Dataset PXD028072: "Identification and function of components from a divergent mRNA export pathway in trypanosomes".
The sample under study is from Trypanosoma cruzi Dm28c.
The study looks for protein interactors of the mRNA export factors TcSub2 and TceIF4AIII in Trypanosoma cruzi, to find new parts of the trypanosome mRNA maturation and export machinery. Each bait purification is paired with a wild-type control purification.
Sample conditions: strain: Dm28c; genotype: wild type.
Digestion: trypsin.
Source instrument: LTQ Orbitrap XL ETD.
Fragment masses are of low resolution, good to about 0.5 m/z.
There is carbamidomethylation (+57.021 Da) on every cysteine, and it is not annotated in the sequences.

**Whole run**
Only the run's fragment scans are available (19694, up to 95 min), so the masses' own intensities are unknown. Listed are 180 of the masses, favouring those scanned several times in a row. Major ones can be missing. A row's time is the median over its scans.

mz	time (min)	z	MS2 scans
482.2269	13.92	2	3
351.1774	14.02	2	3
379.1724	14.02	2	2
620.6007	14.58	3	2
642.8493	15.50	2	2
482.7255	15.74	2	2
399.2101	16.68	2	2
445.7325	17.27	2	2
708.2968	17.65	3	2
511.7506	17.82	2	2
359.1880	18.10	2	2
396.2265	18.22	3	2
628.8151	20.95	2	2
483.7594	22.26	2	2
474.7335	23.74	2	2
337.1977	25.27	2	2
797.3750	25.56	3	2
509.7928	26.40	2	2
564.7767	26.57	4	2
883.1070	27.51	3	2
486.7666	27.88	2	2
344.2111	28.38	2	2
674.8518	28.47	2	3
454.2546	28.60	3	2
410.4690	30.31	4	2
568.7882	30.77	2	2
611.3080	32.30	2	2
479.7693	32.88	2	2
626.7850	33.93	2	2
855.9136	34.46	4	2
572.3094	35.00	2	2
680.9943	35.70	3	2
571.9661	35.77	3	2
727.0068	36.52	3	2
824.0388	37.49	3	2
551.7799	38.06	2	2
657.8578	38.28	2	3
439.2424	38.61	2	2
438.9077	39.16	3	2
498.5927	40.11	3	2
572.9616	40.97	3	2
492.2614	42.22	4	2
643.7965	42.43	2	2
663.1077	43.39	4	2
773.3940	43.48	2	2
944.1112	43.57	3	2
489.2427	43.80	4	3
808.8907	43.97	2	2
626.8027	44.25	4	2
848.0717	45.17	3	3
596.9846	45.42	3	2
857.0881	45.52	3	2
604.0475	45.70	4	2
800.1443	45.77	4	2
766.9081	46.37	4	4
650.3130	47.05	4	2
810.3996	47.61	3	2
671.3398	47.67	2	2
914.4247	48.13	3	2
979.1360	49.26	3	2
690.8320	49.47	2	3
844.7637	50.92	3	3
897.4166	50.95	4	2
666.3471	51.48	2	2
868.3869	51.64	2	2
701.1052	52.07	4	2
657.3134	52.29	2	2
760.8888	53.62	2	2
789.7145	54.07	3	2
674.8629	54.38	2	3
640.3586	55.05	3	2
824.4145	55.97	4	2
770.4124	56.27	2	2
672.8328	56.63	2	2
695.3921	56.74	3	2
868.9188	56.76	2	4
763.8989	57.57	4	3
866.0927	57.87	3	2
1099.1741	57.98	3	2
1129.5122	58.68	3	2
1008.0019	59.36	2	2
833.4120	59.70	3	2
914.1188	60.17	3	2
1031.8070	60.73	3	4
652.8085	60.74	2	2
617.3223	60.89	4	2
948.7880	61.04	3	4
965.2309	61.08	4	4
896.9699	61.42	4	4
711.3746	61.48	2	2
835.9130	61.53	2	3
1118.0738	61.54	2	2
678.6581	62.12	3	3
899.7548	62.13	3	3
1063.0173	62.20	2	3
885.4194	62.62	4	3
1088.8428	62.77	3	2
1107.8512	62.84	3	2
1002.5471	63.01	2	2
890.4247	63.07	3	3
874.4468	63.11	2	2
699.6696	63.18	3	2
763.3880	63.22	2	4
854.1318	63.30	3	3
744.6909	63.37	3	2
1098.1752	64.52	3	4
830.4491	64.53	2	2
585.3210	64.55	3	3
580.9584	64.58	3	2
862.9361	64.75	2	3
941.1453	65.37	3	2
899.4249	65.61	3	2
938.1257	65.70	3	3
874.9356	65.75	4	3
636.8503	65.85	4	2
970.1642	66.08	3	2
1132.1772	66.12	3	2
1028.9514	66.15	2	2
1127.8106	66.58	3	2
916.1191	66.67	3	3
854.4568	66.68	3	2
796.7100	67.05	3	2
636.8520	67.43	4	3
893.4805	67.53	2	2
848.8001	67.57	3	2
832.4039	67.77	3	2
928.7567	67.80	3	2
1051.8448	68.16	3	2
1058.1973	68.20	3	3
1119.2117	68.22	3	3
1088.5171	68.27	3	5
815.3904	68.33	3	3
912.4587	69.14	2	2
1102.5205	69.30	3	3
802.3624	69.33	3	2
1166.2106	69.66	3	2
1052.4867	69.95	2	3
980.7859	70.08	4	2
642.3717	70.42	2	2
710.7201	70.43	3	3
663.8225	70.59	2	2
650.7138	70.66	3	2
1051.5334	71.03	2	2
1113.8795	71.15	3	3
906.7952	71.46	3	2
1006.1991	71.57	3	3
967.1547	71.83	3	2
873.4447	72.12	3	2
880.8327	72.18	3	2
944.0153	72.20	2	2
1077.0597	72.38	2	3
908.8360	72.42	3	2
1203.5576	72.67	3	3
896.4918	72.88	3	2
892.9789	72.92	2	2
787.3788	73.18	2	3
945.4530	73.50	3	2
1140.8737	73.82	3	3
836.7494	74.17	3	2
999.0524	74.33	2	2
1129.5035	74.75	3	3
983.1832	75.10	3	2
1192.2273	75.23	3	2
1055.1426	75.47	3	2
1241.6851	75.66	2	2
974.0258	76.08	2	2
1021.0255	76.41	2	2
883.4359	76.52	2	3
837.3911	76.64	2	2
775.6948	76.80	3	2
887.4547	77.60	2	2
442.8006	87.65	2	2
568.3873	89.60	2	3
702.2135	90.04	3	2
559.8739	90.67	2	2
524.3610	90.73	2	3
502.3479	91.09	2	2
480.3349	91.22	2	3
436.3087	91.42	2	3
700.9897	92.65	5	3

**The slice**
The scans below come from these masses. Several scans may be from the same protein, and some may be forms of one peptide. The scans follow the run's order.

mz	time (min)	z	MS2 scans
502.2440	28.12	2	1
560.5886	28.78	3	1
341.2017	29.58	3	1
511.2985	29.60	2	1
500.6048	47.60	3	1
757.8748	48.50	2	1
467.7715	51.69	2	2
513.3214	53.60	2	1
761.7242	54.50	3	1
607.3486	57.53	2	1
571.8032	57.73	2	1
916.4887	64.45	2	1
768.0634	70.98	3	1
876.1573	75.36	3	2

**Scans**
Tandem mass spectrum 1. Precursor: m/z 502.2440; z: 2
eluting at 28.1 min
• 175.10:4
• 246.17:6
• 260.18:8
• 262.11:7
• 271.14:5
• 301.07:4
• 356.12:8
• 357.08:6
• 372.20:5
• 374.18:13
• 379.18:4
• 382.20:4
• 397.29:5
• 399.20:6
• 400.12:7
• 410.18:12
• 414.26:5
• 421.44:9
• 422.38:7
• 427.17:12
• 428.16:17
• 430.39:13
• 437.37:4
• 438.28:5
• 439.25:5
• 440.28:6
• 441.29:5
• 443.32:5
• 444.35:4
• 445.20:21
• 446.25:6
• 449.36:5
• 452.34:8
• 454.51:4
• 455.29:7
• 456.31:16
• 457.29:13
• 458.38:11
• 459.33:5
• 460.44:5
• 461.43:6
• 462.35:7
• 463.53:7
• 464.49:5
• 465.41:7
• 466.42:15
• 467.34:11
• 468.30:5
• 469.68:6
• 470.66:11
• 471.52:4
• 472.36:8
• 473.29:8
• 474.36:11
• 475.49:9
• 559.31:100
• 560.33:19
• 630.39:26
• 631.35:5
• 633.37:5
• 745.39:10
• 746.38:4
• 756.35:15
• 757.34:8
Proposed sequence: SGNDAPSLSR - 0.99
Ions assigned: 175.10: y1 | 262.11: y2 | 356.12: b4-H2O | 374.18: b4 | 427.17: b5-H2O | 428.16: b5-NH3 | 430.39: y8^2 | 445.20: b5 | 446.25: b5 M+1 | 462.35: y4 | 559.31: y5 | 560.33: y5 M+1 | 630.39: y6 | 631.35: y6 M+1 | 745.39: y7 | 746.38: y7 M+1

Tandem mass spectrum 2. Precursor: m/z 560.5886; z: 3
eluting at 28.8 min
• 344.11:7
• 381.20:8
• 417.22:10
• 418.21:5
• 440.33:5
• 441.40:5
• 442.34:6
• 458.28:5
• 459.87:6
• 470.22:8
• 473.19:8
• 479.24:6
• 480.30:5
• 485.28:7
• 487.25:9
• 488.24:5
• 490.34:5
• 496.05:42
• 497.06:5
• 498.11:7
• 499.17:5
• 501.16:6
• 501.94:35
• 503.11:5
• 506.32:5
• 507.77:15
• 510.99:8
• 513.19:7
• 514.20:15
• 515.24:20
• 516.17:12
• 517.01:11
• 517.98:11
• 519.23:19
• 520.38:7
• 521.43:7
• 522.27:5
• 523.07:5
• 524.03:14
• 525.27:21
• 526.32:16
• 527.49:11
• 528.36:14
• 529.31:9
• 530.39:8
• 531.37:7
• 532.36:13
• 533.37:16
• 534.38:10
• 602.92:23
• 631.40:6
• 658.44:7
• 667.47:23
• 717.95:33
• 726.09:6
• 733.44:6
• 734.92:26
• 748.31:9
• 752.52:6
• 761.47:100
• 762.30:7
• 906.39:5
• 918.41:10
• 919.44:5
Proposed sequence: SASTEGNDGIEATHYK - 0.99
Ions assigned: 459.87: y8^2 | 515.24: b6-H2O | 533.37: b6 | 602.92: y11^2 | 667.47: y12^2 | 717.95: y13^2 | 748.31: y6 | 761.47: y14^2 | 918.41: y8 | 919.44: y8 M+1

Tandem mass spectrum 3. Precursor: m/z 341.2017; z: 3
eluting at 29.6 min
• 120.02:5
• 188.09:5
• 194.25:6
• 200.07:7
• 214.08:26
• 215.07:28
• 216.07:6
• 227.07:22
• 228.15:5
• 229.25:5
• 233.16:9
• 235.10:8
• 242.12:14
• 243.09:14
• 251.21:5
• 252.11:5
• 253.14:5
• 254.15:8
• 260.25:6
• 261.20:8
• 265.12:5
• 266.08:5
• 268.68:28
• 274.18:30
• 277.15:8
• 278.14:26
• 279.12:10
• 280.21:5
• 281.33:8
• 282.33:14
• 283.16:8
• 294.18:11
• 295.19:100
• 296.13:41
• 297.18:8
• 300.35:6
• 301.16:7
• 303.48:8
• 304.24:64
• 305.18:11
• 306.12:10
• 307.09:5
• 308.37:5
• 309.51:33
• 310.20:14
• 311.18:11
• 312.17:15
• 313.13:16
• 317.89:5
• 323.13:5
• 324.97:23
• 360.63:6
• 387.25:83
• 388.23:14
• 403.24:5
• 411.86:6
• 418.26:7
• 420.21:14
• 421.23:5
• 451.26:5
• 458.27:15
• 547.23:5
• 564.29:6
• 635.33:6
Proposed sequence: AQHNLAIVR - 0.90
Ions assigned: 200.07: b2 | 274.18: y2 | 387.25: y3 | 388.23: y3 M+1 | 411.86: y7^2 | 451.26: b4 | 458.27: y4 | 564.29: b5 | 635.33: b6

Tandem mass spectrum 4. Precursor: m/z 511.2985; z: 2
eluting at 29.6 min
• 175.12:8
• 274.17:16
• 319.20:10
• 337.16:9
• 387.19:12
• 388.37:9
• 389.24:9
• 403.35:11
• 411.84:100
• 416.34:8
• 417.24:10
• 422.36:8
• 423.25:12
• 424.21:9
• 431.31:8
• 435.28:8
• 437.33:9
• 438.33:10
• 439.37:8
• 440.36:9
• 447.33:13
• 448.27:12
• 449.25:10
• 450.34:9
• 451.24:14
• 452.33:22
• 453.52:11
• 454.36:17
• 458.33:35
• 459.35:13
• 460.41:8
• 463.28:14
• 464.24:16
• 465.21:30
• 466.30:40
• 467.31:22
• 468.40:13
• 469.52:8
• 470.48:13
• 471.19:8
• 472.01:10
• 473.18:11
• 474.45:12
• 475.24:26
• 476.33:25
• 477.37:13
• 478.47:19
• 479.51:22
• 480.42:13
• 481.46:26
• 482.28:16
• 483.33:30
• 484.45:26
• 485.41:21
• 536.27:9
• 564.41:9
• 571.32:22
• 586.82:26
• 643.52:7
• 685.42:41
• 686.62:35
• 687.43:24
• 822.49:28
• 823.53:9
The same neutral mass as scan 3, at another charge and at about the same time. Shared peaks include scan 3's b4, y2, y3, y4 and y7^2.
Proposed sequence: AQHNLAIVR - 0.99
Ions assigned: 175.12: y1 | 274.17: y2 | 319.20: b3-H2O | 337.16: b3 | 387.19: y3 | 411.84: y7^2 | 451.24: b4 | 458.33: y4 | 459.35: y4 M+1 | 571.32: y5 | 685.42: y6 | 822.49: y7 | 823.53: y7 M+1

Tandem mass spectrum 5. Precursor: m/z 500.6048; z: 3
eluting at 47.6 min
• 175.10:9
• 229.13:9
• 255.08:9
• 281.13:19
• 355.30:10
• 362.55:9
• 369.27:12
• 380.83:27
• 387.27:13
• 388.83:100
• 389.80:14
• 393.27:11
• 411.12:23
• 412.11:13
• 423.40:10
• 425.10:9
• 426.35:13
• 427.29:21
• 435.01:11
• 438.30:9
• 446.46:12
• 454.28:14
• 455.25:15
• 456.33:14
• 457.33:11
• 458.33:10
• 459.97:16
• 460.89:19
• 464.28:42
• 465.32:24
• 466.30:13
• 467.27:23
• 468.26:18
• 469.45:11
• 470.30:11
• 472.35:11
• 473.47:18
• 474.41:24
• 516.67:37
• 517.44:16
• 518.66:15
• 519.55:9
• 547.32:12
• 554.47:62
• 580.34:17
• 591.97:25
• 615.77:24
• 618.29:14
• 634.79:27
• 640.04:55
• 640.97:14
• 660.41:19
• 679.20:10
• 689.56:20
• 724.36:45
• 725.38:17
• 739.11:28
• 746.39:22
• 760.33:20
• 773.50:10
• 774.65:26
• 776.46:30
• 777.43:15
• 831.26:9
Proposed sequence: HGAVVPYPVLYER - 0.99
Ions assigned: 175.10: y1 | 281.13: b6^2 | 388.83: y6^2 | 460.89: b9^2 | 464.28: b5 | 467.27: y3 | 580.34: y4 | 679.20: y5 | 724.36: b7 | 725.38: b7 M+1 | 776.46: y6 | 777.43: y6 M+1

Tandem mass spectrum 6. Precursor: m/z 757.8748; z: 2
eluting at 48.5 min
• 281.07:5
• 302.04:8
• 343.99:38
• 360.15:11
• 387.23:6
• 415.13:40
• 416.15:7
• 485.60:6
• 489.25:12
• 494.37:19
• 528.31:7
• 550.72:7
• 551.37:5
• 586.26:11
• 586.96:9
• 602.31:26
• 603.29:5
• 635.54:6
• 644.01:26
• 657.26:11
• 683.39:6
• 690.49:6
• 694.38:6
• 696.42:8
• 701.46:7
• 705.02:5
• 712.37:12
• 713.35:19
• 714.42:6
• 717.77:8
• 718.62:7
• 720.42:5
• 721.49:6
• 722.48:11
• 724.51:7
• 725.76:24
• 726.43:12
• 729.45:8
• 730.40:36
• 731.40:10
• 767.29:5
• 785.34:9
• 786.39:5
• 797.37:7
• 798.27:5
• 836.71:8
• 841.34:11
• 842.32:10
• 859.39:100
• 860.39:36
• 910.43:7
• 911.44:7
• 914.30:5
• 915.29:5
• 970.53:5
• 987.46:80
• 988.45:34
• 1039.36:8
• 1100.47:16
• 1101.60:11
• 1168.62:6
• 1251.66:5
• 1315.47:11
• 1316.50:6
Proposed sequence: (+42.01)-ADDAIKEQLENAR - 0.99
Ions assigned: 343.99: b3 | 360.15: y3 | 387.23: a4 | 415.13: b4 | 416.15: b4 M+1 | 489.25: y4 | 494.37: y8^2 | 528.31: b5 | 550.72: y9^2 | 586.26: y10^2 | 602.31: y5 | 603.29: y5 M+1 | 644.01: y11^2 | 701.46: y12^2 | 712.37: y6-H2O | 713.35: y6-NH3 | 714.42: y6-NH3 M+1 | 730.40: y6 | 731.40: y6 M+1 | 767.29: b7-H2O | 785.34: b7 | 786.39: b7 M+1 | 841.34: y7-H2O | 859.39: y7 | 860.39: y7 M+1 | 970.53: y8-NH3 | 987.46: y8 | 988.45: y8 M+1 | 1100.47: y9 | 1101.60: y9 M+1 | 1251.66: b11-H2O

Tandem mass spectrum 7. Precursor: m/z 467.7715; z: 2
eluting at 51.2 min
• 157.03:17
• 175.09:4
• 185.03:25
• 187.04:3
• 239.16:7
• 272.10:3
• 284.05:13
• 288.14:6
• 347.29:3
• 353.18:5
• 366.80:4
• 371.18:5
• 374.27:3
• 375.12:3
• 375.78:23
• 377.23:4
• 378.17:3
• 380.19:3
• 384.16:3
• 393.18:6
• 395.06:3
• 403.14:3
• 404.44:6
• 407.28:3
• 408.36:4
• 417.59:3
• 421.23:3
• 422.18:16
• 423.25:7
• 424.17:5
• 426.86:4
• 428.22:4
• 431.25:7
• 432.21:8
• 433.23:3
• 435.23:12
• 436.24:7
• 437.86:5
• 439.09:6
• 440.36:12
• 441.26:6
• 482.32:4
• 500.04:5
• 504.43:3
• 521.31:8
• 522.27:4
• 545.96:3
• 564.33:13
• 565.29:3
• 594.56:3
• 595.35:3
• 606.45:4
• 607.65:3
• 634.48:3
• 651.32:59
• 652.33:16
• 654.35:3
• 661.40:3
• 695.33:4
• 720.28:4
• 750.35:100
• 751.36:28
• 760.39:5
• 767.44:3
Proposed sequence: AIVSEFLR - 0.99
Ions assigned: 157.03: y1-H2O or a2 | 175.09: y1 | 185.03: b2 | 284.05: b3 | 288.14: y2 | 353.18: b4-H2O | 371.18: b4 | 375.78: y6^2 | 435.23: y3 | 564.33: y4 | 565.29: y4 M+1 | 651.32: y5 | 652.33: y5 M+1 | 750.35: y6 | 751.36: y6 M+1 | 760.39: b7

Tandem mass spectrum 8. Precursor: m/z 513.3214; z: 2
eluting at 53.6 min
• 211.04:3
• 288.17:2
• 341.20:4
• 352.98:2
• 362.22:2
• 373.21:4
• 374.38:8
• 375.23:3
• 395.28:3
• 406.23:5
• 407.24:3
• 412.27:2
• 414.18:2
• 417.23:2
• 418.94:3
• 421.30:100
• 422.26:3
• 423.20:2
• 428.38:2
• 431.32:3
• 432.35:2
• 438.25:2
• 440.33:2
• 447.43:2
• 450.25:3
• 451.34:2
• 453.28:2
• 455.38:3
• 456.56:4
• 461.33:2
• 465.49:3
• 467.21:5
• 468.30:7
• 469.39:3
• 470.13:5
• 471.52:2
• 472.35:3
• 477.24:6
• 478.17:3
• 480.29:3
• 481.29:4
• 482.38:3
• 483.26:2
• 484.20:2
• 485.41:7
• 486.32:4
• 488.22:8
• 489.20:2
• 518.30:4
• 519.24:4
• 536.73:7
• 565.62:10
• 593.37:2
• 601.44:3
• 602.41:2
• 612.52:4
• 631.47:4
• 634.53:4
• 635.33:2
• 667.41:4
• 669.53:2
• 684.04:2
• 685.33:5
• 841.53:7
Proposed sequence: LAPLITELR - 0.99
Ions assigned: 288.17: y2 | 395.28: b4 | 417.23: y3 | 421.30: y7^2 | 518.30: y4 | 631.47: y5 | 841.53: y7

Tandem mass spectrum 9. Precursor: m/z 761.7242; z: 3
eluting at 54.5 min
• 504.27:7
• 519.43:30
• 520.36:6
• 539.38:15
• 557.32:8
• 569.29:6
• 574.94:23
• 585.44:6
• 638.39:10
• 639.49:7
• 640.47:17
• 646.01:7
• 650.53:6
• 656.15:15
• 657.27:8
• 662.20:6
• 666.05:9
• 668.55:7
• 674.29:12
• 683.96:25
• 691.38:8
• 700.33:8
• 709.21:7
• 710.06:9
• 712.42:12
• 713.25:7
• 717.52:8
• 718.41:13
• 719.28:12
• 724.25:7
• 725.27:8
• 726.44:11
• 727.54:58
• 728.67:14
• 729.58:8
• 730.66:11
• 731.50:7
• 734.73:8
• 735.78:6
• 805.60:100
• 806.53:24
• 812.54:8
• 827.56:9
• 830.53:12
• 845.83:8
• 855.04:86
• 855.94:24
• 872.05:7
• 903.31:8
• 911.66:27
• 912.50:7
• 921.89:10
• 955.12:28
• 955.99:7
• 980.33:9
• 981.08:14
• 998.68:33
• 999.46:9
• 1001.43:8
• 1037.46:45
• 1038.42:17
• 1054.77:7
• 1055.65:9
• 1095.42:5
Proposed sequence: SSLSSLVVGSSLEPLDSHQQGR - 0.98
Ions assigned: 519.43: y9^2 | 557.32: b6-H2O | 640.47: y11^2 | 674.29: b7 | 683.96: y12^2 | 712.42: y6 | 713.25: y6 M+1 | 727.54: y13^2 | 805.60: y15^2 | 855.04: y16^2 | 911.66: y17^2 | 955.12: y18^2 | 998.68: y19^2 | 1037.46: y9 | 1038.42: y9 M+1

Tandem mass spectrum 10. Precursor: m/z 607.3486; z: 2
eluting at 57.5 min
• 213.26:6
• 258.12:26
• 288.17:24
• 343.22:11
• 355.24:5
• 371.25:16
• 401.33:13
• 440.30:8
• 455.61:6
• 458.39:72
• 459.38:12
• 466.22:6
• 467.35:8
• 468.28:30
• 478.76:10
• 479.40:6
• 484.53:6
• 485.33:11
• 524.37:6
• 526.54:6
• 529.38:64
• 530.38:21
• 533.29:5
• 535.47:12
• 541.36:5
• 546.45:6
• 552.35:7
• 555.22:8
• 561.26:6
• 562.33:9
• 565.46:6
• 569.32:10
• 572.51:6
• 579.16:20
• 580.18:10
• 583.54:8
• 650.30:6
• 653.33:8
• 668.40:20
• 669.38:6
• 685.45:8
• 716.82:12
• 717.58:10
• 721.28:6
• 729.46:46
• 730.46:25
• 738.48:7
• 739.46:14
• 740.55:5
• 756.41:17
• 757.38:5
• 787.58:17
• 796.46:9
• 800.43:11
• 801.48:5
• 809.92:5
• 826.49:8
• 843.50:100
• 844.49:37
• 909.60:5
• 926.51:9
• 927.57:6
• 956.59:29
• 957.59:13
Proposed sequence: SGLLNEAAGILR - 0.99
Ions assigned: 258.12: b3 | 288.17: y2 | 343.22: a4 | 371.25: b4 | 401.33: y3 | 440.30: y4-H2O | 458.39: y4 | 459.38: y4 M+1 | 467.35: b5-H2O | 468.28: b5-NH3 | 478.76: y9^2 | 485.33: b5 | 529.38: y5 | 530.38: y5 M+1 | 535.47: y10^2 | 668.40: b7-NH3 | 669.38: b7-NH3 M+1 | 685.45: b7 | 729.46: y7 | 730.46: y7 M+1 | 738.48: b8-H2O | 739.46: b8-NH3 | 740.55: b8-NH3 M+1 | 756.41: b8 | 757.38: b8 M+1 | 796.46: b9-NH3 | 826.49: y8-NH3 | 843.50: y8 | 844.49: y8 M+1 | 909.60: b10-NH3 | 926.51: b10 | 927.57: b10 M+1 | 956.59: y9 | 957.59: y9 M+1

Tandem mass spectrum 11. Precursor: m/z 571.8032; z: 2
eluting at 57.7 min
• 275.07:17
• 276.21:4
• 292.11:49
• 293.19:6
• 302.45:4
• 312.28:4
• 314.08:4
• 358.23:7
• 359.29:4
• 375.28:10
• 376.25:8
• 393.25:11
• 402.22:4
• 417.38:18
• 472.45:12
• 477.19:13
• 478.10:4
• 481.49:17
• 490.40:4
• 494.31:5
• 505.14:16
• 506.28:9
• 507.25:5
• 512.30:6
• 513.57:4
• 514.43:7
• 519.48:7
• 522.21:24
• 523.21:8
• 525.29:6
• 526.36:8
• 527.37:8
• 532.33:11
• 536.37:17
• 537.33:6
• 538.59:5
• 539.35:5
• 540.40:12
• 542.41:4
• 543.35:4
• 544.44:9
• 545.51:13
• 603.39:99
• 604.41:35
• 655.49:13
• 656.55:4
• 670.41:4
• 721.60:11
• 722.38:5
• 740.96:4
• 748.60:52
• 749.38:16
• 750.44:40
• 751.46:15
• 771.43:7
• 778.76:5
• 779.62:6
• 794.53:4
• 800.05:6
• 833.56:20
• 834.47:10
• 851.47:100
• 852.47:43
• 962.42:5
Proposed sequence: YQTFPFALR - 0.99
Ions assigned: 275.07: b2-NH3 | 292.11: b2 | 359.29: y3 | 375.28: b3-H2O | 393.25: b3 | 417.38: y7-H2O^2 | 490.40: y8^2 | 506.28: y4 | 512.30: a4 | 522.21: b4-H2O | 540.40: b4 | 603.39: y5 | 604.41: y5 M+1 | 750.44: y6 | 751.46: y6 M+1 | 833.56: y7-H2O | 851.47: y7 | 852.47: y7 M+1

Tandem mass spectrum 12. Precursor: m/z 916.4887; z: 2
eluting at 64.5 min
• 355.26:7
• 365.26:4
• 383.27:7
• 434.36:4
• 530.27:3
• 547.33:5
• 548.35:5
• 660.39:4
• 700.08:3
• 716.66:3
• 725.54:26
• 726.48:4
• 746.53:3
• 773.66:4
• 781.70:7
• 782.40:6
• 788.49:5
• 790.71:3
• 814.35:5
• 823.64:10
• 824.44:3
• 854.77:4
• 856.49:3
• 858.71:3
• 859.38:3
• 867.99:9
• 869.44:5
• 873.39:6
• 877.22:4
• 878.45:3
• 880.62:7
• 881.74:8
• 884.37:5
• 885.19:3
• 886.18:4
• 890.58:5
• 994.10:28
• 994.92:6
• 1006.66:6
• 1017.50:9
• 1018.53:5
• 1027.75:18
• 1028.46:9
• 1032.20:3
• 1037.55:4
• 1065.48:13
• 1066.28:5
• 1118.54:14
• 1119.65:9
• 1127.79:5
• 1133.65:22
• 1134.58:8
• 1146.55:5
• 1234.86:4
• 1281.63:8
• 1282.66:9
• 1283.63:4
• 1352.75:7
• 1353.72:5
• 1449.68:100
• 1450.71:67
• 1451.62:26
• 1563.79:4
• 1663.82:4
Proposed sequence: APTLPAYTDELLLEASK - 0.99
Ions assigned: 355.26: a4 | 365.26: b4-H2O | 383.27: b4 | 530.27: y5-NH3 | 547.33: y5 | 660.39: y6 | 725.54: y13^2 | 823.64: y15-H2O^2 | 1017.50: y9 | 1018.53: y9 M+1 | 1118.54: y10 | 1119.65: y10 M+1 | 1281.63: y11 | 1352.75: y12 | 1353.72: y12 M+1 | 1449.68: y13 | 1450.71: y13 M+1 | 1663.82: y15

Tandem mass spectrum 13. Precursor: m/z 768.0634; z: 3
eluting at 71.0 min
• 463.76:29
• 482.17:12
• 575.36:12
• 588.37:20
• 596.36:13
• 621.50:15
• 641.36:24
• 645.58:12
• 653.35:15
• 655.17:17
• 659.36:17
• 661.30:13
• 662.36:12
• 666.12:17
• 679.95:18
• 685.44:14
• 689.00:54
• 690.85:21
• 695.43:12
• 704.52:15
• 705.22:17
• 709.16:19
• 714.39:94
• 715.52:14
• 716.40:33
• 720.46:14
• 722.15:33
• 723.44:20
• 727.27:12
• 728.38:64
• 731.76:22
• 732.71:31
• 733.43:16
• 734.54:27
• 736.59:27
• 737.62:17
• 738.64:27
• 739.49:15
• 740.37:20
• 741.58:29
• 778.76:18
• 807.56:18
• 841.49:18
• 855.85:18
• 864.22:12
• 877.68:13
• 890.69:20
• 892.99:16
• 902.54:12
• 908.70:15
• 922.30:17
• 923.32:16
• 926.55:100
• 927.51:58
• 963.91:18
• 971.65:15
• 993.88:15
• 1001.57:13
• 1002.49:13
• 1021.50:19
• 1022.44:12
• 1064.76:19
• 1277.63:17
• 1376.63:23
Proposed sequence: no reliable match

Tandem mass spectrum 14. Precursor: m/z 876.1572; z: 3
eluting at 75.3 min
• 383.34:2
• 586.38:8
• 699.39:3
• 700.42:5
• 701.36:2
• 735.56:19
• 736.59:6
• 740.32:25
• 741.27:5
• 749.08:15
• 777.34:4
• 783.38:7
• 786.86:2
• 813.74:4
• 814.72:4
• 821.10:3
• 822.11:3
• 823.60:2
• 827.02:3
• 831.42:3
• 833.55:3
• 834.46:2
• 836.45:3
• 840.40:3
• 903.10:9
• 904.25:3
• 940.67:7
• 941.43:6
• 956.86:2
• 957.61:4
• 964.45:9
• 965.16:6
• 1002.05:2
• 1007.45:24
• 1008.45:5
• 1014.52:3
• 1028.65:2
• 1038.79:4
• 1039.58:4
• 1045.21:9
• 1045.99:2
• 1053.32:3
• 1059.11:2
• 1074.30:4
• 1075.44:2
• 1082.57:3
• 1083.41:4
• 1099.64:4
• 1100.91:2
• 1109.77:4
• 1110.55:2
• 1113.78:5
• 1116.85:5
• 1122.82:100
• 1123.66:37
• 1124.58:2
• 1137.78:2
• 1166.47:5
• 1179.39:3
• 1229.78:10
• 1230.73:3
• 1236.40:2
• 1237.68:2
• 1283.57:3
Proposed sequence: APTLPAYTDELLLEASKLPLTLEK - 0.99
Ions assigned: 383.34: b4 | 586.38: y5-NH3 | 700.42: y6 | 701.36: y6 M+1 | 749.08: y20^3 | 964.45: b18^2 | 1028.65: y9 | 1038.79: y18^2 | 1074.30: y19^2 | 1099.64: y10 | 1122.82: y20^2 | 1179.39: y21^2 | 1229.78: y22^2

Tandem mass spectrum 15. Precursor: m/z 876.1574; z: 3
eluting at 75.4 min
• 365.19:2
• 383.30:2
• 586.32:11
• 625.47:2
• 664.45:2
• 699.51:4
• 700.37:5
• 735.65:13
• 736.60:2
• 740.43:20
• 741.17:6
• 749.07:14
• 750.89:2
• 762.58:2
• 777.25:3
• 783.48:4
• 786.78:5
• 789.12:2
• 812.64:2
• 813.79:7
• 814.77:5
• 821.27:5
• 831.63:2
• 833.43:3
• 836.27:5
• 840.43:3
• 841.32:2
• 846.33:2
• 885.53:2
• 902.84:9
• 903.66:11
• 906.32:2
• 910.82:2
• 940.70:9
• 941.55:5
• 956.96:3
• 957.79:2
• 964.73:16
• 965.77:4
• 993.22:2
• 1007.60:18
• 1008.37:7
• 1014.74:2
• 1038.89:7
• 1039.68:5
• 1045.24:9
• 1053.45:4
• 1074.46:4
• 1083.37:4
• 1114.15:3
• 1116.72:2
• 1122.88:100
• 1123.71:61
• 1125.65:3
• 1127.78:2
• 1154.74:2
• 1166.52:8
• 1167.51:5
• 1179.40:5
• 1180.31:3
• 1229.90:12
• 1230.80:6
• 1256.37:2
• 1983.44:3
The same precursor as scan 14 and at about the same time. Shared peaks include scan 14's b4, y6, y20^2, y20^3, y21^2 and y22^2.
Proposed sequence: APTLPAYTDELLLEASKLPLTLEK - 0.90
Ions assigned: 365.19: b4-H2O | 383.30: b4 | 586.32: y5-NH3 | 700.37: y6 | 749.07: y20^3 | 956.96: y17^2 | 1122.88: y20^2 | 1179.40: y21^2 | 1229.90: y22^2

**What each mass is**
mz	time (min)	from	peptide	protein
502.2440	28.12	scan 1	SGNDAPSLSR	NAD(P)-binding domain-containing protein (V5BTJ4)
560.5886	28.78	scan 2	SASTEGNDGIEATHYK	NAD(P)-binding domain-containing protein (V5BTJ4)
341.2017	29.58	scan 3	AQHNLAIVR	CCR4-NOT transcription complex subunit 10 (V5BT61)
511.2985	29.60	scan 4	AQHNLAIVR	CCR4-NOT transcription complex subunit 10 (V5BT61)
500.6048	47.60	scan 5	HGAVVPYPVLYER	Aminopeptidase (V5BS99)
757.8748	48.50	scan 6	(+42.01)-ADDAIKEQLENAR	CCR4-NOT transcription complex subunit 10 (V5BT61)
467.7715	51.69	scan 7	AIVSEFLR	NAD(P)-binding domain-containing protein (V5BTJ4)
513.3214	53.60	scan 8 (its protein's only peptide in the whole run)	LAPLITELR	IFT81 calponin homology domain-containing protein (V5BM72) (rests on one peptide)
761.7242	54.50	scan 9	SSLSSLVVGSSLEPLDSHQQGR	CCR4-NOT transcription complex subunit 10 (V5BT61)
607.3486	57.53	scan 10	SGLLNEAAGILR	CCR4-NOT transcription complex subunit 10 (V5BT61)
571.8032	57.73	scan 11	YQTFPFALR	Aminopeptidase (V5BS99)
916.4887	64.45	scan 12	APTLPAYTDELLLEASK	Aminopeptidase (V5BS99)
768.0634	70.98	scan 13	unassigned	-
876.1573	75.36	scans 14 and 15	APTLPAYTDELLLEASKLPLTLEK	Aminopeptidase (V5BS99)

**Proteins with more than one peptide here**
- Scans 1, 2 and 7: 3 peptides of NAD(P)-binding domain-containing protein (TCDM_01800, V5BTJ4). These scans cover residues 99-114 and 237-254 of its 291 residues.
- Scans 3, 4, 6, 9 and 10: 4 peptides of CCR4-NOT transcription complex subunit 10 (TCDM_03446, V5BT61). These scans cover residues 2-14, 39-47, 105-116 and 452-473 of its 564 residues.
- Scans 5, 11, 12, 14 and 15: 4 peptides of Aminopeptidase (TCDM_00505, V5BS99). These scans cover residues 286-294, 311-323 and 353-376 of its 380 residues.